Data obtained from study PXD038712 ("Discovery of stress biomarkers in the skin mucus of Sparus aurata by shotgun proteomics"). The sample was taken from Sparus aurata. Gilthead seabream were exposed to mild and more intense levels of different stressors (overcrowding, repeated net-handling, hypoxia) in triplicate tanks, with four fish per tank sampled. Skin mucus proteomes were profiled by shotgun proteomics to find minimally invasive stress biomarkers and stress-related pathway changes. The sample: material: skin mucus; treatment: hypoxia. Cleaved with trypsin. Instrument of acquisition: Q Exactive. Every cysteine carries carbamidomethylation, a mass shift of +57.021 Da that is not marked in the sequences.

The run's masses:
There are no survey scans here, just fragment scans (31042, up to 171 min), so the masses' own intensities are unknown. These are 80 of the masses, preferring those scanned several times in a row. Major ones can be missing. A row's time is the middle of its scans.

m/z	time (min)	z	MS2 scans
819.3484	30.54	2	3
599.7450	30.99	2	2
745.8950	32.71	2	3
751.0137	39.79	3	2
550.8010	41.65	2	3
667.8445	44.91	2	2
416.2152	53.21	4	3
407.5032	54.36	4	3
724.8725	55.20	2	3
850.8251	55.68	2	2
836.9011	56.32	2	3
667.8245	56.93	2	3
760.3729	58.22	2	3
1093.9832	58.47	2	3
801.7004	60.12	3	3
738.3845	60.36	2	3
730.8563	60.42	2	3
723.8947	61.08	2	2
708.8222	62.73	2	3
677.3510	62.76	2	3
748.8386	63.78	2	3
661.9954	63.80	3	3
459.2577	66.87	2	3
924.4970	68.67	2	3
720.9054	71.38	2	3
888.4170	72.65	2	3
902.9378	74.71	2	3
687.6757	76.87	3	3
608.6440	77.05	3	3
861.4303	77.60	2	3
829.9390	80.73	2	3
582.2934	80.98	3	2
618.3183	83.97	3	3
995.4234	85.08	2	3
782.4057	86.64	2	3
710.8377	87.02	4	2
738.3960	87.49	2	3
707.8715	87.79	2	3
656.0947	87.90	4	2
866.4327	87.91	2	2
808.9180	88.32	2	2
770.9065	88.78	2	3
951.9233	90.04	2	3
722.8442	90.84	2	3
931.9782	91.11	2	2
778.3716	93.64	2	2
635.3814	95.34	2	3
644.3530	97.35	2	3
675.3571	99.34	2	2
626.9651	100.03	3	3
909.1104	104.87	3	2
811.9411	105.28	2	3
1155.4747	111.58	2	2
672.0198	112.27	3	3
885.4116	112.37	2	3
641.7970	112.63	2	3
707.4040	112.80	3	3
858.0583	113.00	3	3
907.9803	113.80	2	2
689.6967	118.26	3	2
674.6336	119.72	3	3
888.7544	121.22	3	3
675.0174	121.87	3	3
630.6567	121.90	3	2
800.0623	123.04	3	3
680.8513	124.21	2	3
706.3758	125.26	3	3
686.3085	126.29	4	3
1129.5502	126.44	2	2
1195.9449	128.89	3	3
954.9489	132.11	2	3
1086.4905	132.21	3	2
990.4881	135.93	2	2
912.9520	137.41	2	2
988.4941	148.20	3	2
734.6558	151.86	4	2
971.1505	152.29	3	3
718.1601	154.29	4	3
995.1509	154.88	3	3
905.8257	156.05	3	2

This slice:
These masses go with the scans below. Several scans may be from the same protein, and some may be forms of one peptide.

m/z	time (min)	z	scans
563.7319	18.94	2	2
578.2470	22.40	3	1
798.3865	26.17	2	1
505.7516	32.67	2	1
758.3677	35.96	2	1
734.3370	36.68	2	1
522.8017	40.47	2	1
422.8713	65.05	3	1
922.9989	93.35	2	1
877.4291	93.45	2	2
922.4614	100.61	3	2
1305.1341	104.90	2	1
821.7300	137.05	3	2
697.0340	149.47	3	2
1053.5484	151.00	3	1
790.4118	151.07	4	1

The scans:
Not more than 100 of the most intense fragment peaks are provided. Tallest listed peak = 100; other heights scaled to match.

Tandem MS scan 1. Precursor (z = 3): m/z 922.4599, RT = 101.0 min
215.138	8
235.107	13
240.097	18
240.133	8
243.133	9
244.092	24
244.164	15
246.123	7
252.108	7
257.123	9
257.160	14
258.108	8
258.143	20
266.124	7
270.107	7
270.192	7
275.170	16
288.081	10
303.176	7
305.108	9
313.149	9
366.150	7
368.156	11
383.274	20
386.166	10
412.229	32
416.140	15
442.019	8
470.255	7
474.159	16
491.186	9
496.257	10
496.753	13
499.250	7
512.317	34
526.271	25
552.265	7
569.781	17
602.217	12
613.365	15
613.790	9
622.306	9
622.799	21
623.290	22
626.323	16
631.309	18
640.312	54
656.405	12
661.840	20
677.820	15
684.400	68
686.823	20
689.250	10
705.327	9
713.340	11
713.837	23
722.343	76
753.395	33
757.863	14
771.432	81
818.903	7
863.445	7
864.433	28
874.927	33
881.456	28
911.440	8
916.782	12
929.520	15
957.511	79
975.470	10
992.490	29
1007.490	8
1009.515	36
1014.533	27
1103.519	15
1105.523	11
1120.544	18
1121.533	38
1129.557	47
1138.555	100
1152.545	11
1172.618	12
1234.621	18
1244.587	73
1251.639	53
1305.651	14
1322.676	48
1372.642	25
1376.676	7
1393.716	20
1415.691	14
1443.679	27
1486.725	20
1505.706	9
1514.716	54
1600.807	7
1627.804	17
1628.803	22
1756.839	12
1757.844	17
Rank 1: RLIETASWGDDQAAIEQQLNNHQK
Posterior probability: 99%
Lower-ranked matches: -
Protein: Desmoplakin b (LOC115591463, A0A671W225)
Peak identities:
- y2, 275.170
- y3, 412.229
- y4, 526.271
- y5, 640.312
- y6, 753.395
- y7, 881.456
- y8, 1009.515
- y9, 1138.555
- y9²⁺, 569.781
- y10, 1251.639
- y10²⁺, 626.323
- y11, 1322.676
- y11²⁺, 661.840
- y12, 1393.716
- y14²⁺, 818.903
- b2, 270.192
- b3, 383.274
- b4, 512.317
- b5, 613.365
- b6, 684.400
- b7, 771.432
- b8, 957.511
- b9, 1014.533
- b10, 1129.557
- b11, 1244.587
- b11²⁺, 622.799
- b12, 1372.642
- b12²⁺, 686.823
- b13, 1443.679
- b13²⁺, 722.343
- b14, 1514.716
- b14²⁺, 757.863
- b15, 1627.804
- b16, 1756.839
- b20²⁺, 1120.544
- y2-H2O, 257.160
- y2-NH3, 258.143
- y5-NH3, 623.290
- y7-NH3, 864.433
- y8-NH3, 992.490
- y9-NH3, 1121.533
- y10-NH3, 1234.621
- y11-NH3, 1305.651
- y12-NH3, 1376.676
- b8-H2O²⁺, 470.255
- b11-H2O²⁺, 613.790
- b12-H2O²⁺, 677.820
- b13-H2O²⁺, 713.340
- b13-NH3²⁺, 713.837
- a6, 656.405
- a8, 929.520
- a13, 1415.691
- a14, 1486.725
- precursor-NH3³⁺, 916.782
- internal IE-CO, 215.138
- internal EQ-H2O, 240.097
- internal IE, 243.133
- internal DQ, 244.092
- internal NH, 252.108
- internal QQ, 257.123
- internal EQ, 258.108
- internal HQ, 266.124
- internal GDD, 288.081
- internal NNH, 366.150
- internal EQQ-H2O, 368.156
- internal EQQ, 386.166
- internal GDDQ, 416.140
- internal WGDD, 474.159
- internal IEQQ, 499.250
- b15 13C, 1628.803
- b16 13C, 1757.844

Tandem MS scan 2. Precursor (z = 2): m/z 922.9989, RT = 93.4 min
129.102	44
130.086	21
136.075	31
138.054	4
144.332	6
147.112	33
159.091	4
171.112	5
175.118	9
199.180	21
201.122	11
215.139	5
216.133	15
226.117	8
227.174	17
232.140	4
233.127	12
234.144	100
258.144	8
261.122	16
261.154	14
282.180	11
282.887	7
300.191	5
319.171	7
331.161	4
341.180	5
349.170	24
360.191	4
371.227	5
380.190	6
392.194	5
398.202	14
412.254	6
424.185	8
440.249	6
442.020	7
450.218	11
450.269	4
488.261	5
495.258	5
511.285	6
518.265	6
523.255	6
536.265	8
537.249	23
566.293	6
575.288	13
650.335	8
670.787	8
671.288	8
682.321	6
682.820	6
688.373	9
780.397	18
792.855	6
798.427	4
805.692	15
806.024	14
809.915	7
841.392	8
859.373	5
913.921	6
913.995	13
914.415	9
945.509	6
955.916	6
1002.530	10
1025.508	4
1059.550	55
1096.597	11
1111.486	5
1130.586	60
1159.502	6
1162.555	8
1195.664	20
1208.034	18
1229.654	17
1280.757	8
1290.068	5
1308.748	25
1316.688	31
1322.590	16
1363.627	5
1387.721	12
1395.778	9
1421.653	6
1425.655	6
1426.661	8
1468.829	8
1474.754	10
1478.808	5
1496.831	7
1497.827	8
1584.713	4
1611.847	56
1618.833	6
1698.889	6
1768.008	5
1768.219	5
Rank 1: LSVASASVAGGGSLLGGAASGR
Posterior probability: 99%
Lower-ranked matches: -
Protein: Vacuolar protein sorting-associated protein 51 homolog (VPS51, A0A671U452)
Peak identities:
- y1, 175.118
- y2, 232.140
- y3, 319.171
- y6, 518.265
- y7, 575.288
- y8, 688.373
- y11, 945.509
- y12, 1002.530
- y13, 1059.550
- y14, 1130.586
- y15, 1229.654
- y16, 1316.688
- y17, 1387.721
- y18, 1474.754
- b2, 201.122
- b3, 300.191
- b4, 371.227
- y16-NH3²⁺, 650.335
- b3-H2O, 282.180
- b5-H2O, 440.249
- b6-H2O, 511.285
- internal SVA, 258.144

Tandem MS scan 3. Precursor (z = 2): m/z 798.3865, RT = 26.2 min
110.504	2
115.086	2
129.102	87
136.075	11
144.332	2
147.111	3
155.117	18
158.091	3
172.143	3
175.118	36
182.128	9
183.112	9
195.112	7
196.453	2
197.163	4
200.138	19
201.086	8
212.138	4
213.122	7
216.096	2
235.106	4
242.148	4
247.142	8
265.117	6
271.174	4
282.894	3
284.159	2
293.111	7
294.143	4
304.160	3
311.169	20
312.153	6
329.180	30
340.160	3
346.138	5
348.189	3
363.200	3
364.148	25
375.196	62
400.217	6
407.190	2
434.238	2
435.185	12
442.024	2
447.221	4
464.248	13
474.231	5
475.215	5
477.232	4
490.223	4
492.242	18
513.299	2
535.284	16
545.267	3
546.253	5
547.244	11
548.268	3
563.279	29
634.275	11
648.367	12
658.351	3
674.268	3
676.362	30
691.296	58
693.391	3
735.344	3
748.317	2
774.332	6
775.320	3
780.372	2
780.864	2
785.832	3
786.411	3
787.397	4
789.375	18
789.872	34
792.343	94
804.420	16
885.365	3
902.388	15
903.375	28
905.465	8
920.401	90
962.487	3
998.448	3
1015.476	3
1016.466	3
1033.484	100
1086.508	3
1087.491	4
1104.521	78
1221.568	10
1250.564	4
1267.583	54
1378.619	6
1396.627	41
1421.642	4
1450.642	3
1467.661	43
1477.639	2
Rank 1: KAEYALQTGSGDAER
Posterior probability: 99%
Lower-ranked matches: -
Protein: Desmoplakin b (LOC115591463, A0A671W225)
Peak identities:
- y1, 175.118
- y2, 304.160
- y3, 375.196
- y4, 490.223
- y5, 547.244
- y6, 634.275
- y7, 691.296
- y8, 792.343
- y9, 920.401
- y10, 1033.484
- y11, 1104.521
- y12, 1267.583
- y13, 1396.627
- y14, 1467.661
- b2, 200.138
- b3, 329.180
- b4, 492.242
- b5, 563.279
- b6, 676.362
- b7, 804.420
- b8, 905.465
- b9, 962.487
- b12, 1221.568
- b14, 1421.642
- y1-NH3, 158.091
- y7-NH3, 674.268
- y8-H2O, 774.332
- y8-NH3, 775.320
- y9-H2O, 902.388
- y9-NH3, 903.375
- y10-H2O, 1015.476
- y10-NH3, 1016.466
- y11-H2O, 1086.508
- y11-NH3, 1087.491
- y12-NH3, 1250.564
- y13-H2O, 1378.619
- y14-NH3, 1450.642
- b2-H2O, 182.128
- b2-NH3, 183.112
- b3-H2O, 311.169
- b3-NH3, 312.153
- b4-H2O, 474.231
- b4-NH3, 475.215
- b5-H2O, 545.267
- b5-NH3, 546.253
- b6-H2O, 658.351
- b7-H2O, 786.411
- b7-NH3, 787.397
- a2, 172.143
- a4, 464.248
- a5, 535.284
- a6, 648.367
- precursor-H2O²⁺, 789.375
- precursor-NH3²⁺, 789.872
- internal AE, 201.086
- internal YA, 235.106
- internal LQ, 242.148
- internal EY-CO, 265.117
- internal EY, 293.111
- internal AEY-H2O, 346.138
- internal YAL, 348.189
- internal AEY, 364.148
- internal LQTG, 400.217
- internal AEYA, 435.185
- internal EYAL, 477.232
- imm(Y), 136.075

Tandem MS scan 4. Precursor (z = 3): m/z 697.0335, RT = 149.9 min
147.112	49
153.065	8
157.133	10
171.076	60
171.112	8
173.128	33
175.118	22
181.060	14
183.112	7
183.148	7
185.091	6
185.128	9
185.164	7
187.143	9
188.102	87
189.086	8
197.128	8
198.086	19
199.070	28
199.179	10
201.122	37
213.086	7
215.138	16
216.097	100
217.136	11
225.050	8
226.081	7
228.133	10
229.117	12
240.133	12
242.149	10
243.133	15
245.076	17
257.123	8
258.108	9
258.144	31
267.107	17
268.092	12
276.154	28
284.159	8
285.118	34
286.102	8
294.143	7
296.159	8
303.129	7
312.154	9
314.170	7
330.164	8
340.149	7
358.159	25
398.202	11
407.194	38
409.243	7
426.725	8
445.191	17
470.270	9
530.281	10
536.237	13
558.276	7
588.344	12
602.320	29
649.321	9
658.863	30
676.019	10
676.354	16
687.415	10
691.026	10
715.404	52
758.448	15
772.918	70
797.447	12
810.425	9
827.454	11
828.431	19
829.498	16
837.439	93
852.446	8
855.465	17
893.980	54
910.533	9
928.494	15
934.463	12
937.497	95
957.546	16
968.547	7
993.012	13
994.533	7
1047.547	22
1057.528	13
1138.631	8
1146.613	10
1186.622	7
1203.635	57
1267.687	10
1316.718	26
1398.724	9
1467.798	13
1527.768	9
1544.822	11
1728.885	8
Rank 1: NTSLEDLLGVLRELEMEK
Posterior probability: 99%
Lower-ranked matches: -
Protein: Desmoplakin b (LOC115591463, A0A671W225)
Peak identities:
- y1, 147.112
- y2, 276.154
- y3, 407.194
- y4, 536.237
- y5, 649.321
- y7, 934.463
- y8, 1047.547
- y9, 1146.613
- y10, 1203.635
- y10²⁺, 602.320
- y11, 1316.718
- y11²⁺, 658.863
- y12²⁺, 715.404
- y13, 1544.822
- y13²⁺, 772.918
- y14²⁺, 837.439
- y15²⁺, 893.980
- y16²⁺, 937.497
- b2, 216.097
- b3, 303.129
- y2-H2O, 258.144
- y14-H2O²⁺, 828.431
- y16-H2O²⁺, 928.494
- b2-H2O, 198.086
- b2-NH3, 199.070
- b3-H2O, 285.118
- b3-NH3, 286.102
- b4-H2O, 398.202
- a2, 188.102
- precursor-H2O³⁺, 691.026
- internal TS-H2O, 171.076
- internal LG, 171.112
- internal SL-CO, 173.128
- internal SL-H2O, 183.112
- internal TS, 189.086
- internal SL, 201.122
- internal LE-CO, 215.138
- internal DL, 229.117
- internal LE, 243.133
- internal ED, 245.076
- internal SLE-H2O, 312.154
- internal SLE, 330.164
- internal LED-H2O, 340.149
- internal LED, 358.159
- internal SLED, 445.191

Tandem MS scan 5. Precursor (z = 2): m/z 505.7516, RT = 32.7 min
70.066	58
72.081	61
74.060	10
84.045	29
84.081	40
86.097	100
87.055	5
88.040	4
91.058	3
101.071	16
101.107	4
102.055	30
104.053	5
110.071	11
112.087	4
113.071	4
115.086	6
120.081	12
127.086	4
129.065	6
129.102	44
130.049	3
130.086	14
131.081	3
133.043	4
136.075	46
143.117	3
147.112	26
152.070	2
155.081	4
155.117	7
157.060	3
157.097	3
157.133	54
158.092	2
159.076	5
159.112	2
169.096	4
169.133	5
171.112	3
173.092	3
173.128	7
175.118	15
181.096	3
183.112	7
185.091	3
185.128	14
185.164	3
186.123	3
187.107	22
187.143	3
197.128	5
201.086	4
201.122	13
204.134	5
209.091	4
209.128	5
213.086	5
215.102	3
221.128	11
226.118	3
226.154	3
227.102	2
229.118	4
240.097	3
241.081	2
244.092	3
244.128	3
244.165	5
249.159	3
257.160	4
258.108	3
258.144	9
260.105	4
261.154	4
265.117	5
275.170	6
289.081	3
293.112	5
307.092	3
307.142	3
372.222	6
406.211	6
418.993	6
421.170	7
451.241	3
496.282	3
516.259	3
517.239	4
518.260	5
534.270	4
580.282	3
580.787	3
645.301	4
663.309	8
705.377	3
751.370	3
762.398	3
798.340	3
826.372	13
Rank 1: ALYEQMQK
Posterior probability: 99%
Lower-ranked matches: -
Protein: Leucine rich pentatricopeptide repeat containing (LRPPRC, A0A671YBL8)
Peak identities:
- y1, 147.112
- y2, 275.170
- y3, 406.211
- y4, 534.270
- y5, 663.309
- y6, 826.372
- b2, 185.128
- y1-H2O, 129.102
- y1-NH3, 130.086
- y2-H2O, 257.160
- y2-NH3, 258.144
- y4-H2O, 516.259
- y4-NH3, 517.239
- y5-H2O, 645.301
- a2, 157.133
- internal YEQ, 421.170
- imm(E-H2O), 84.045
- imm(K-NH3), 84.081
- imm(L/I), 86.097
- imm(Q), 101.071
- imm(K), 101.107
- imm(E), 102.055
- imm(M), 104.053
- imm(Y), 136.075

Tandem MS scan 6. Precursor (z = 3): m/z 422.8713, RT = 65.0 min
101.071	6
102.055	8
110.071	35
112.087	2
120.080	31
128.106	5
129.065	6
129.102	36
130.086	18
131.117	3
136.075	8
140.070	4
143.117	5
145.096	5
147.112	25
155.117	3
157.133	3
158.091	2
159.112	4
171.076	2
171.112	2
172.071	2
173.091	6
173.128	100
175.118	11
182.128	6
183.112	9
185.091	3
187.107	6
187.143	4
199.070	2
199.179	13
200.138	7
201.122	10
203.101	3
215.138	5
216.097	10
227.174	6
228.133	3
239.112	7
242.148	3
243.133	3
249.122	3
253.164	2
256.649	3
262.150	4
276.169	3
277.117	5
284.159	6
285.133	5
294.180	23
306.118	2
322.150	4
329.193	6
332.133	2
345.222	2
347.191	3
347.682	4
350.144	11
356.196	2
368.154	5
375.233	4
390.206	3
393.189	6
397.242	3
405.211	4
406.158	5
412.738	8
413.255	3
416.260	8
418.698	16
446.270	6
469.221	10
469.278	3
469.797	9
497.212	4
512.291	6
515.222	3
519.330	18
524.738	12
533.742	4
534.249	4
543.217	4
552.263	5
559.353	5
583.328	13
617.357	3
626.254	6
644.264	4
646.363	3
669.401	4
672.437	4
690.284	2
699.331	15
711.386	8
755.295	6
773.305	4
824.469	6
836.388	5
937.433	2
Rank 1: SLETHFEEFK
Posterior probability: 99%
Lower-ranked matches: -
Protein: Desmoplakin b (LOC115591463, A0A671W225)
Peak identities:
- y1, 147.112
- y2, 294.180
- y4, 552.263
- y5, 699.331
- y6, 836.388
- y6²⁺, 418.698
- y7, 937.433
- y7²⁺, 469.221
- y8²⁺, 533.742
- b2, 201.122
- y1-H2O, 129.102
- y1-NH3, 130.086
- y2-H2O, 276.169
- y3-H2O, 405.211
- y4-H2O, 534.249
- y8-H2O²⁺, 524.738
- b2-H2O, 183.112
- a2, 173.128
- internal LE-CO, 215.138
- internal TH, 239.112
- internal LE, 243.133
- internal FE-CO, 249.122
- internal FE, 277.117
- internal HF, 285.133
- internal ETH-H2O, 350.144
- internal ETH, 368.154
- internal FEE, 406.158
- internal ETHF, 515.222
- internal HFEE, 543.217
- imm(E), 102.055
- imm(H), 110.071
- imm(F), 120.080
Probably mixed in: TNLLLQAHLSR (3+), giving y1 175.118, b2 216.097, y2 262.150, y3 375.233, y4 512.291, y5 583.328, y6 711.386, y7 824.469

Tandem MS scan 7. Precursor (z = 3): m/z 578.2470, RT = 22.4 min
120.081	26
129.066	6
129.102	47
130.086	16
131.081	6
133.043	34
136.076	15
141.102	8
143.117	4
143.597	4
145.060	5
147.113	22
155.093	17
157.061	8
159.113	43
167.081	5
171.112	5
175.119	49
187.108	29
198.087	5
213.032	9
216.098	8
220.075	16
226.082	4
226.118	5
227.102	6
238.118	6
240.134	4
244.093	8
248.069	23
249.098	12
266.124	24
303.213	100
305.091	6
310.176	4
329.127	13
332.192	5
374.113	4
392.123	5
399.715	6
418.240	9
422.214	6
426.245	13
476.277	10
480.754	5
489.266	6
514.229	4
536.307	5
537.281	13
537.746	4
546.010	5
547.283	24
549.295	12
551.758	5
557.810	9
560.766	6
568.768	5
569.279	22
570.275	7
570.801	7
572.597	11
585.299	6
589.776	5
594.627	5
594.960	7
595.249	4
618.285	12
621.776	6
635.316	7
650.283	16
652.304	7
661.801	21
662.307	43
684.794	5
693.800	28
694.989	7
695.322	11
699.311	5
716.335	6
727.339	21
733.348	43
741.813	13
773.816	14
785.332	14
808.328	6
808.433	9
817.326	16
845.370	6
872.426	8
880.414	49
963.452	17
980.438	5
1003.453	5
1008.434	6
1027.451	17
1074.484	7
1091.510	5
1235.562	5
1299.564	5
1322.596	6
Rank 1: VSCSGSQM[Oxidation]FADEDKR
Posterior probability: 99%
Lower-ranked matches: -
Protein: Desmoplakin b (LOC115591463, A0A671W225)
Peak identities:
- y1, 175.119
- y2, 303.213
- y3, 418.240
- y4, 547.283
- y5, 662.307
- y6, 733.348
- y7, 880.414
- y8, 1027.451
- y8²⁺, 514.229
- y10²⁺, 621.776
- y11, 1299.564
- y11²⁺, 650.283
- y12²⁺, 693.800
- y13²⁺, 773.816
- y14²⁺, 817.326
- b2, 187.108
- y2-NH3²⁺, 143.597
- y8-CH4SO, 963.452
- y9-CH4SO, 1091.510
- y10-CH4SO²⁺, 589.776
- y11-CH4SO, 1235.562
- y11-CH4SO²⁺, 618.285
- y12-CH4SO, 1322.596
- y12-CH4SO²⁺, 661.801
- y12-H2O²⁺, 684.794
- y13-CH4SO²⁺, 741.813
- y14-CH4SO²⁺, 785.332
- y14-H2O²⁺, 808.328
- b3-H2O, 329.127
- a2, 159.113
- internal SG, 145.060
- internal SQ-H2O, 198.087
- internal SQ, 216.098
- internal SC-CO, 220.075
- internal SC, 248.069
- internal CSG, 305.091
- internal SCSG, 392.123
- imm(F), 120.081
- imm(C(cam)), 133.043

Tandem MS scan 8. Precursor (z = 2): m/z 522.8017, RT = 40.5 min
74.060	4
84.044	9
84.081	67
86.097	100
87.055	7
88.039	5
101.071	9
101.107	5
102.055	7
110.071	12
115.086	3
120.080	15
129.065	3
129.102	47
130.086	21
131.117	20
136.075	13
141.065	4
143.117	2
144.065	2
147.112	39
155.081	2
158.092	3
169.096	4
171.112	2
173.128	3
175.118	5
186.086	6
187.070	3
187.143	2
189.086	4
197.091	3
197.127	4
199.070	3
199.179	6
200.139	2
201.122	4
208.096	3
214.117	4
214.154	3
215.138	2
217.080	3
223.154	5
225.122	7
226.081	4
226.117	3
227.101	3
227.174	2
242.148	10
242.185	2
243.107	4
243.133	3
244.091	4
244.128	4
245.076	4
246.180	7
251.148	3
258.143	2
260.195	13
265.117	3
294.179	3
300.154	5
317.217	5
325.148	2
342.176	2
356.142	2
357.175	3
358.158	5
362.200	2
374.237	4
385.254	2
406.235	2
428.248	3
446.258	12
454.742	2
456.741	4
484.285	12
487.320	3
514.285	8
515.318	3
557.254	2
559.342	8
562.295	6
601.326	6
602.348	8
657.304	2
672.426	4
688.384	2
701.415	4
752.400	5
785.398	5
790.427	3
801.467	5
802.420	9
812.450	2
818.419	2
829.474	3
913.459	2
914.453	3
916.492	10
Rank 1: KDELIGEIK
Posterior probability: 99%
Lower-ranked matches: -
Protein: D-3-phosphoglycerate dehydrogenase (PHGDH, A0A671YUI3)
Peak identities:
- y1, 147.112
- y2, 260.195
- y4, 446.258
- y5, 559.342
- y6, 672.426
- y7, 801.467
- y8, 916.492
- b2, 244.128
- b7, 785.398
- y1-H2O, 129.102
- y1-NH3, 130.086
- y2-H2O, 242.185
- y4-H2O, 428.248
- b2-H2O, 226.117
- b2-NH3, 227.101
- b3-NH3, 356.142
- a1, 101.107
- precursor-NH3²⁺, 514.285
- internal IGE, 300.154
- internal DEL, 358.158
- imm(E-H2O), 84.044
- imm(K-NH3), 84.081
- imm(L/I), 86.097
- imm(D), 88.039
- imm(E), 102.055

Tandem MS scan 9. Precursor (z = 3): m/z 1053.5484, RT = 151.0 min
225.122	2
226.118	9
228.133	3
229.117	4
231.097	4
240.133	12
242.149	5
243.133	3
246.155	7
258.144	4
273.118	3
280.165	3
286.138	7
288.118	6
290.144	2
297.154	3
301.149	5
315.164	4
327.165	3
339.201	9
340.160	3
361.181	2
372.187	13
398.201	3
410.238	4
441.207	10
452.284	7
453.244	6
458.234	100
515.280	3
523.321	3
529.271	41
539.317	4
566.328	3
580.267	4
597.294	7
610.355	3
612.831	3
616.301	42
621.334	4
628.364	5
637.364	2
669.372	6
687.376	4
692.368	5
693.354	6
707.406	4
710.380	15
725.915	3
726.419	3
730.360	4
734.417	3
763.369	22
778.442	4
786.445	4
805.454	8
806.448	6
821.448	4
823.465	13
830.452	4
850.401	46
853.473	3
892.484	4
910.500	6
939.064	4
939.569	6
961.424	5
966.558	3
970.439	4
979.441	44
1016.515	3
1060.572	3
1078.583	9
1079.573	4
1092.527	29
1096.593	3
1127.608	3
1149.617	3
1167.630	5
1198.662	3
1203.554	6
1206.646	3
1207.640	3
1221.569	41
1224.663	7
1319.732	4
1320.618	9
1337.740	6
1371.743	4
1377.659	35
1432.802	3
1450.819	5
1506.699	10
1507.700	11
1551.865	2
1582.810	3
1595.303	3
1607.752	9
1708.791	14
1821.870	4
Rank 1: ASVNPQLLSSVAGLLTTEGVEIESFSAPADR
Posterior probability: 99%
Lower-ranked matches: -
Protein: D-3-phosphoglycerate dehydrogenase (PHGDH, A0A671YUI3)
Peak identities:
- y2, 290.144
- y3, 361.181
- y4, 458.234
- y5, 529.271
- y6, 616.301
- y7, 763.369
- y8, 850.401
- y9, 979.441
- y10, 1092.527
- y11, 1221.569
- y13, 1377.659
- y14, 1506.699
- y15, 1607.752
- y16, 1708.791
- y17, 1821.870
- b3, 258.144
- b4, 372.187
- b6, 597.294
- b7, 710.380
- b8, 823.465
- b9, 910.500
- b11, 1096.593
- b12, 1167.630
- b13, 1224.663
- b14, 1337.740
- b15, 1450.819
- b16, 1551.865
- y2-NH3, 273.118
- y4-NH3, 441.207
- y9-H2O, 961.424
- y11-H2O, 1203.554
- b3-H2O, 240.133
- b6-NH3, 580.267
- b7-H2O, 692.368
- b7-NH3, 693.354
- b8-H2O, 805.454
- b9-H2O, 892.484
- b11-H2O, 1078.583
- b11-NH3, 1079.573
- b12-H2O, 1149.617
- b13-H2O, 1206.646
- b14-H2O, 1319.732
- b15-H2O, 1432.802
- internal EI-H2O, 225.122
- internal PQ, 226.118
- internal VAG, 228.133
- internal VE, 229.117
- internal TE, 231.097
- internal QL, 242.149
- internal EI, 243.133
- internal EGV, 286.138
- internal TEG, 288.118
- internal SVN, 301.149
- internal SVAG, 315.164
- internal SAPA, 327.165
- internal PQL, 339.201
- internal NPQ, 340.160
- internal SVNP, 398.201
- internal PQLL, 452.284
- internal NPQL, 453.244
- internal PQLLS, 539.317
- b13-H2O 13C, 1207.640
- y14 13C, 1507.700

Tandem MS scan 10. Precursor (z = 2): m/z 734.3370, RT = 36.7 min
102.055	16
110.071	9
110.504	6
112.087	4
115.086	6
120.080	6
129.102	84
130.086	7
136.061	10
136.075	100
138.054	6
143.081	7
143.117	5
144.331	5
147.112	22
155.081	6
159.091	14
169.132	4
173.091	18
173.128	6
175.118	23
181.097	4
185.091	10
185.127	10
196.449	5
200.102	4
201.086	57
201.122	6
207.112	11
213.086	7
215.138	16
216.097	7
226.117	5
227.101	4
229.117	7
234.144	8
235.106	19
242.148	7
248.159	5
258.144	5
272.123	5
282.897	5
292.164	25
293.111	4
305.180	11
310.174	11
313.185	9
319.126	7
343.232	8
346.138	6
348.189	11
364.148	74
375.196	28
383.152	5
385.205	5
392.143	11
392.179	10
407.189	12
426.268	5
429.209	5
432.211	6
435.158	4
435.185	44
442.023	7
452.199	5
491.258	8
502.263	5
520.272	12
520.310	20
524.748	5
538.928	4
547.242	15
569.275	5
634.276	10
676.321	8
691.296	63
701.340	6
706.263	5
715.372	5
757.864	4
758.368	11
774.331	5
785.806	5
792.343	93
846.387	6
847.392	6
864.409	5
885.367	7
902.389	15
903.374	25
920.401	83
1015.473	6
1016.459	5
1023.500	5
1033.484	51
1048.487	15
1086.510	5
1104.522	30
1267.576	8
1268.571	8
Against scan 3, the neutral mass is about 128.10 Da lighter. Recurring here: that scan's y5, y6, y7, y8, y9, y10, y11 and y12. Moved by the same mass: scan 3's b3 to 201.086 (b2 here), b4 to 364.148 (b3 here), b5 to 435.185 (b4 here), b7 to 676.321 (b6 here).
Rank 1: AEYALQTGSGDAER
Posterior probability: 99%
Lower-ranked matches: -
Protein: Desmoplakin b (LOC115591463, A0A671W225)
Peak identities:
- y1, 175.118
- y3, 375.196
- y5, 547.242
- y6, 634.276
- y7, 691.296
- y8, 792.343
- y9, 920.401
- y10, 1033.484
- y11, 1104.522
- y12, 1267.576
- b2, 201.086
- b3, 364.148
- b4, 435.185
- b6, 676.321
- y8-H2O, 774.331
- y9-H2O, 902.389
- y9-NH3, 903.374
- y10-H2O, 1015.473
- y10-NH3, 1016.459
- y11-H2O, 1086.510
- b3-H2O, 346.138
- a2, 173.091
- a4, 407.189
- internal AL, 185.127
- internal YA-CO, 207.112
- internal YA, 235.106
- internal LQ, 242.148
- internal EY, 293.111
- internal ALQ, 313.185
- internal YAL, 348.189
- imm(E), 102.055
- imm(R-NH3), 112.087
- imm(Y), 136.075
- y12 13C, 1268.571

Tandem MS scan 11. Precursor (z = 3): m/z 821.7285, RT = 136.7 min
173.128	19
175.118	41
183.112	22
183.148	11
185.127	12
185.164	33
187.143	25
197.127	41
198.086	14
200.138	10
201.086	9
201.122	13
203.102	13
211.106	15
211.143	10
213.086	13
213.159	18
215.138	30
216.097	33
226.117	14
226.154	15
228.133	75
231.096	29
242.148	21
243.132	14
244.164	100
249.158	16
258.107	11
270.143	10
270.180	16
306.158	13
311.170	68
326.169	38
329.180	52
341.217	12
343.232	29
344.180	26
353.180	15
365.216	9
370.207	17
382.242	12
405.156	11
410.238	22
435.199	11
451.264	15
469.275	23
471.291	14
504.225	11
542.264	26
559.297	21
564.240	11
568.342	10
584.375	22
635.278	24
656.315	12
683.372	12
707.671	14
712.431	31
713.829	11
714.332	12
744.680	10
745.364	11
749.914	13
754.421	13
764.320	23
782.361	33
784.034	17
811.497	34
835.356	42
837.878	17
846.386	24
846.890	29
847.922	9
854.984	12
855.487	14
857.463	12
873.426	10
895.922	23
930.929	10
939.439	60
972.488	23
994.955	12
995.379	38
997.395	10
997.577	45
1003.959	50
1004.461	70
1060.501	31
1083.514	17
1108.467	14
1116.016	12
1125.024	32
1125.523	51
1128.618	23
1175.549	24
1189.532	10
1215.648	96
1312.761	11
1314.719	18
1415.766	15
Rank 1: ITELESVQHDIDSMREEYLR
Posterior probability: 99%
Lower-ranked matches: -
Protein: Desmoplakin b (LOC115591463, A0A671W225)
Peak identities:
- y1, 175.118
- y3, 451.264
- y8, 1083.514
- y8²⁺, 542.264
- y10²⁺, 656.315
- y11²⁺, 713.829
- y12²⁺, 782.361
- y13²⁺, 846.386
- y14²⁺, 895.922
- y15²⁺, 939.439
- y16²⁺, 1003.959
- y17²⁺, 1060.501
- y18²⁺, 1125.024
- y19²⁺, 1175.549
- y19³⁺, 784.034
- b2, 215.138
- b3, 344.180
- y13-NH3²⁺, 837.878
- y15-NH3²⁺, 930.929
- y16-H2O²⁺, 994.955
- y18-H2O²⁺, 1116.016
- b2-H2O, 197.127
- b3-H2O, 326.169
- a2, 187.143
- internal SMRE, 504.225
- y11²⁺ 13C, 714.332
- y13²⁺ 13C, 846.890
- y16²⁺ 13C, 1004.461
- y18²⁺ 13C, 1125.523
Probably mixed in: LNTVSMWVQLQVPK (2+), giving b2 228.133, y2 244.164, b3 329.180, y3 343.232, y4 471.291, y5 584.375, y6 712.431, y7 811.497, y8 997.577, y9 1128.618, y10 1215.648, y11 1314.719, y12 1415.766

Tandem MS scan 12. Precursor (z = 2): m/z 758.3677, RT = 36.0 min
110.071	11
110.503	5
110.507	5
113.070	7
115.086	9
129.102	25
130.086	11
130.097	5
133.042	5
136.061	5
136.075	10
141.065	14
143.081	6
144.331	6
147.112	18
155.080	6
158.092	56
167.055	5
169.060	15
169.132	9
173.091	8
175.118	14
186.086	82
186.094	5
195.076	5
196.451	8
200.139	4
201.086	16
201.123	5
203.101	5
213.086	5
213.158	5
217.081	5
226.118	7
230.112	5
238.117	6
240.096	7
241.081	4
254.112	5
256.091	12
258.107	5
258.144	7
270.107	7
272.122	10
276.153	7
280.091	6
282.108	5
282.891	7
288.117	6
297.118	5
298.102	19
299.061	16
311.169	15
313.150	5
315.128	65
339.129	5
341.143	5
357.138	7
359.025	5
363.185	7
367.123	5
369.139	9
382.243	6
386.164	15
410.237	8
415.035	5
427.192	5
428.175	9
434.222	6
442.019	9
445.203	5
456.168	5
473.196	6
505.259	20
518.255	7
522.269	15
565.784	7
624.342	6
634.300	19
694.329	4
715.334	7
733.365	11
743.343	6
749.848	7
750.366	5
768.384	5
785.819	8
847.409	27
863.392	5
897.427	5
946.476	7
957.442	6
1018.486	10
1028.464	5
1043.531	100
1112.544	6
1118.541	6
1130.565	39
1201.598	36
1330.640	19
Rank 1: NAEASPVNVEAASEK
Posterior probability: 99%
Lower-ranked matches: -
Protein: E3 ubiquitin-protein ligase RING2 (RNF2, A0A671XZJ5)
Peak identities:
- y1, 147.112
- y2, 276.153
- y3, 363.185
- y4, 434.222
- y5, 505.259
- y6, 634.300
- y7, 733.365
- y8, 847.409
- y9, 946.476
- y10, 1043.531
- y10²⁺, 522.269
- y11, 1130.565
- y11²⁺, 565.784
- y12, 1201.598
- y13, 1330.640
- b2, 186.086
- b3, 315.128
- b4, 386.164
- b5, 473.196
- y1-H2O, 129.102
- y1-NH3, 130.086
- y2-H2O, 258.144
- y11-H2O, 1112.544
- b2-NH3, 169.060
- b3-H2O, 297.118
- b3-NH3, 298.102
- b4-NH3, 369.139
- b5-NH3, 456.168
- a2, 158.092
- a5, 445.203
- precursor-NH3²⁺, 749.848
- internal AA-CO, 115.086
- internal AA, 143.081
- internal AE-CO, 173.091
- internal AE, 201.086
- internal SE, 217.081
- internal AAS, 230.112
- internal AEA-H2O, 254.112
- internal EAS-H2O, 270.107
- internal AEA, 272.122
- internal EAS, 288.117
- internal PVN, 311.169
- internal PVNV, 410.237

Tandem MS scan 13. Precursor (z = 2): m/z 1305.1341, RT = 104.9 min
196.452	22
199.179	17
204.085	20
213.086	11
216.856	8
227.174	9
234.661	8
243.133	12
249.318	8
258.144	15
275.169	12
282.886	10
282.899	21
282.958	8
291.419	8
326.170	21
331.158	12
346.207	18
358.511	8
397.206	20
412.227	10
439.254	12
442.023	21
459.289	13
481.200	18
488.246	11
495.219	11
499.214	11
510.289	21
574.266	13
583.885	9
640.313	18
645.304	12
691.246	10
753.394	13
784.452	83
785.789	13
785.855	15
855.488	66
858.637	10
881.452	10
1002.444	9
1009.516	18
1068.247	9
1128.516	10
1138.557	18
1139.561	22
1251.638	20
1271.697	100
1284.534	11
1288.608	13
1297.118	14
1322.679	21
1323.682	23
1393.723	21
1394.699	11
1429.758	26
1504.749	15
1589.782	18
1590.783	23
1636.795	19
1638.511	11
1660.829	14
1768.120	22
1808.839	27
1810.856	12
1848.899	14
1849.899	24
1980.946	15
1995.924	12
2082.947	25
Relative to scan 1, this peptide measures about 156.10 Da lighter. The peaks in common include that scan's y5, y6, y7, y8, y9, y10, y11 and y12. Moved by the same mass: that scan's b3 to 227.174 (b2 here).
Rank 1: LIETASWGDDQAAIEQQLNNHQK
Posterior probability: 99%
Lower-ranked matches: -
Protein: Desmoplakin b (LOC115591463, A0A671W225)
Peak identities:
- y2, 275.169
- y3, 412.227
- y5, 640.313
- y6, 753.394
- y7, 881.452
- y8, 1009.516
- y9, 1138.557
- y10, 1251.638
- y11, 1322.679
- y12, 1393.723
- y14, 1636.795
- y16, 1808.839
- b2, 227.174
- y2-NH3, 258.144
- y13-NH3, 1504.749
- b4-H2O, 439.254
- b5-H2O, 510.289
- a2, 199.179
- y9 13C, 1139.561
- y11 13C, 1323.682

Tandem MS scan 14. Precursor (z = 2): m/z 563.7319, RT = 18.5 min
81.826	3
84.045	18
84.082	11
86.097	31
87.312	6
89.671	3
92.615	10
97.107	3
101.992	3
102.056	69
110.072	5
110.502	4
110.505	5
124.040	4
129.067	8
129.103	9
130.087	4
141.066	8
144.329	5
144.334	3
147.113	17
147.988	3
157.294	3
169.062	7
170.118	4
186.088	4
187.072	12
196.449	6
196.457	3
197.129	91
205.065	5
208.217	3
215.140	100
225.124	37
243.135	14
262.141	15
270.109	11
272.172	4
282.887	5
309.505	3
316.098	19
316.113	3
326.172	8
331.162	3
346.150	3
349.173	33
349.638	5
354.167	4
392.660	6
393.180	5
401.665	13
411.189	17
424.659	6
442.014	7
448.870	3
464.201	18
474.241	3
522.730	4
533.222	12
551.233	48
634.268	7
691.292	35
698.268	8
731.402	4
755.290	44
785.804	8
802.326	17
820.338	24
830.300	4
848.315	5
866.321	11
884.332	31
Rank 1: ELEGM[Oxidation]SDSDK
Posterior probability: 99%
Lower-ranked matches: -
Protein: Desmoplakin b (LOC115591463, A0A671W225)
Peak identities:
- y1, 147.113
- y2, 262.141
- y3, 349.173
- y4, 464.201
- y5, 551.233
- y6, 698.268
- y6²⁺, 349.638
- y7, 755.290
- y8, 884.332
- b2, 243.135
- y1-H2O, 129.103
- y1-NH3, 130.087
- y3-H2O, 331.162
- y5-H2O, 533.222
- y6-CH4SO, 634.268
- y7-CH4SO, 691.292
- y8-CH4SO, 820.338
- y8-H2O, 866.321
- b2-H2O, 225.124
- b3-H2O, 354.167
- b4-H2O, 411.189
- a1, 102.056
- a2, 215.140
- internal EG-H2O, 169.062
- internal EG, 187.072
- internal GM[Oxidation], 205.065
- imm(E-H2O), 84.045
- imm(K-NH3), 84.082
- imm(L/I), 86.097

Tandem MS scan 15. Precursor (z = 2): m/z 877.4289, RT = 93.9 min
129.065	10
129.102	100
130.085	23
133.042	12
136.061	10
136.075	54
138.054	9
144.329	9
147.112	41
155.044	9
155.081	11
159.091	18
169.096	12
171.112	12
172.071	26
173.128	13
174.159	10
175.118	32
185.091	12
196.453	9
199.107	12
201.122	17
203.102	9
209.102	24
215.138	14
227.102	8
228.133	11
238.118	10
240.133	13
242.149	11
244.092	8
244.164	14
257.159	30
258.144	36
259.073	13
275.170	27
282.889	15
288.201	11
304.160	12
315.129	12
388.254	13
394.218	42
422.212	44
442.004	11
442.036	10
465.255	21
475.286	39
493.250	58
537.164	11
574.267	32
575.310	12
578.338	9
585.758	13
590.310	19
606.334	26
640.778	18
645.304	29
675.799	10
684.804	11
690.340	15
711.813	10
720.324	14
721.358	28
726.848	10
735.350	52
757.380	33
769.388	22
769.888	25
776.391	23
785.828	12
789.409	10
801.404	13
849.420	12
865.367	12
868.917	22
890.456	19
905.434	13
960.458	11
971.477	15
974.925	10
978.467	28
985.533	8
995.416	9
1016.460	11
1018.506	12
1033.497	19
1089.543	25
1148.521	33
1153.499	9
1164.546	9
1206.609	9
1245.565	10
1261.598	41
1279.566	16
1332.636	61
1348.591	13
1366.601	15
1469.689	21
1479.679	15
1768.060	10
Rank 1: GNLHALDQEWDSLQK
Posterior probability: 99%
Lower-ranked matches: -
Protein: Desmoplakin b (LOC115591463, A0A671W225)
Peak identities:
- y1, 147.112
- y2, 275.170
- y3, 388.254
- y4, 475.286
- y5, 590.310
- y6, 776.391
- y7, 905.434
- y8, 1033.497
- y9, 1148.521
- y10, 1261.598
- y11, 1332.636
- y12, 1469.689
- y12²⁺, 735.350
- b2, 172.071
- b4, 422.212
- b5, 493.250
- b6, 606.334
- b7, 721.358
- b8, 849.420
- b9, 978.467
- b10, 1164.546
- b11, 1279.566
- b12, 1366.601
- b13, 1479.679
- y1-H2O, 129.102
- y1-NH3, 130.085
- y2-NH3, 258.144
- y8-NH3, 1016.460
- b2-NH3, 155.044
- b9-H2O, 960.458
- b10-NH3²⁺, 574.267
- b12-H2O, 1348.591
- a3, 257.159
- a4, 394.218
- a5, 465.255
- a6, 578.338
- precursor-NH3²⁺, 868.917
- internal SL-CO, 173.128
- internal SL, 201.122
- internal HA, 209.102
- internal NL, 228.133
- internal LQ, 242.149
- internal DQ, 244.092
- imm(W), 159.091

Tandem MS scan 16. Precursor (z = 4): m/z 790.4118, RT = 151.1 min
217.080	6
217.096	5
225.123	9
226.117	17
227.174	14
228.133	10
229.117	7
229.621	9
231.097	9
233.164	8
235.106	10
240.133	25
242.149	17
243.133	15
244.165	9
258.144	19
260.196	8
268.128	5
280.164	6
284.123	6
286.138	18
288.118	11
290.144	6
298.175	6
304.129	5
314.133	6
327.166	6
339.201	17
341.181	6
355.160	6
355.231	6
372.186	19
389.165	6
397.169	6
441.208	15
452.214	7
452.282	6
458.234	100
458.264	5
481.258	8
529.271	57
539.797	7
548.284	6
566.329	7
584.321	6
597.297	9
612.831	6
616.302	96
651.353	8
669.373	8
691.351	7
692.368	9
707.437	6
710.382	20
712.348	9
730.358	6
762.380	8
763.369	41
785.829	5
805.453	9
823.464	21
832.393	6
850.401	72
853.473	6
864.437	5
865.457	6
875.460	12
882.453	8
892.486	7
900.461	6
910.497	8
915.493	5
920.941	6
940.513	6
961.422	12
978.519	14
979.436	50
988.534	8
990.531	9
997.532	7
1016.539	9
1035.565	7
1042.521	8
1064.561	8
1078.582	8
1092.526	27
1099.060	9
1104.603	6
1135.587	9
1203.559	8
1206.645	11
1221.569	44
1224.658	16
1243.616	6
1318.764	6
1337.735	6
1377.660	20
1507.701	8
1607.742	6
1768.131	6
The same neutral mass as scan 9, at another charge and at about the same time. The peaks in common include that scan's y6, y7, y8, y9, y10, y11, y13 and y15.
Rank 1: ASVNPQLLSSVAGLLTTEGVEIESFSAPADR
Posterior probability: 99%
Lower-ranked matches: -
Protein: D-3-phosphoglycerate dehydrogenase (PHGDH, A0A671YUI3)
Peak identities:
- y2, 290.144
- y4, 458.234
- y4²⁺, 229.621
- y5, 529.271
- y6, 616.302
- y7, 763.369
- y8, 850.401
- y9, 979.436
- y10, 1092.526
- y11, 1221.569
- y13, 1377.660
- y15, 1607.742
- b3, 258.144
- b4, 372.186
- b6, 597.297
- b7, 710.382
- b8, 823.464
- b9, 910.497
- b10, 997.532
- b13, 1224.658
- b14, 1337.735
- y4-NH3, 441.208
- y8-H2O, 832.393
- y11-H2O, 1203.559
- b3-H2O, 240.133
- b4-NH3, 355.160
- b5-NH3, 452.214
- b7-H2O, 692.368
- b8-H2O, 805.453
- b9-H2O, 892.486
- b11-H2O, 1078.582
- b13-H2O, 1206.645
- internal ES, 217.080
- internal SF-H2O, 217.096
- internal EI-H2O, 225.123
- internal PQ, 226.117
- internal LL, 227.174
- internal VAG, 228.133
- internal VE, 229.117
- internal TE, 231.097
- internal SF, 235.106
- internal QL, 242.149
- internal EI, 243.133
- internal EGV-H2O, 268.128
- internal PAD, 284.123
- internal EGV, 286.138
- internal TEG, 288.118
- internal SAPA, 327.166
- internal PQL, 339.201
- internal QLL, 355.231
- internal TTEG, 389.165
- internal PQLL, 452.282

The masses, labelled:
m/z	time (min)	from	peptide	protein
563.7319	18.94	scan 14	ELEGM[Oxidation]SDSDK	Desmoplakin b (A0A671W225)
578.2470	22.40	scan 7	VSCSGSQM[Oxidation]FADEDKR	Desmoplakin b (A0A671W225)
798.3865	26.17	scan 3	KAEYALQTGSGDAER	Desmoplakin b (A0A671W225)
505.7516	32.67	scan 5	ALYEQMQK	LRPPRC
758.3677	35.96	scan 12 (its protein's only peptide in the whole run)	NAEASPVNVEAASEK	RNF2 (rests on one peptide)
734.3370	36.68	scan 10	AEYALQTGSGDAER	Desmoplakin b (A0A671W225)
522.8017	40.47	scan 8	KDELIGEIK	PHGDH
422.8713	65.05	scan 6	SLETHFEEFK	Desmoplakin b (A0A671W225)
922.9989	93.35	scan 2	LSVASASVAGGGSLLGGAASGR	VPS51
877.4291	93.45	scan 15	GNLHALDQEWDSLQK	Desmoplakin b (A0A671W225)
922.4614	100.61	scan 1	RLIETASWGDDQAAIEQQLNNHQK	Desmoplakin b (A0A671W225)
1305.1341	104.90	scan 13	LIETASWGDDQAAIEQQLNNHQK	Desmoplakin b (A0A671W225)
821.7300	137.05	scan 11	ITELESVQHDIDSMREEYLR	Desmoplakin b (A0A671W225)
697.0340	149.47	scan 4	NTSLEDLLGVLRELEMEK	Desmoplakin b (A0A671W225)
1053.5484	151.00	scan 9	ASVNPQLLSSVAGLLTTEGVEIESFSAPADR	PHGDH
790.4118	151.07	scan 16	ASVNPQLLSSVAGLLTTEGVEIESFSAPADR	PHGDH

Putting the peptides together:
- Scans 1, 3, 4, 6, 7, 10, 11, 13, 14 and 15: 10 peptides of Desmoplakin b (LOC115591463, A0A671W225). These scans cover residues 125-139, 222-245, 270-284, 434-451, 608-632, 797-816 and 824-833 of its 4676 residues.
- Scans 8, 9 and 16: 2 peptides of D-3-phosphoglycerate dehydrogenase (PHGDH, A0A671YUI3). These scans cover residues 38-46 and 466-496 of its 528 residues.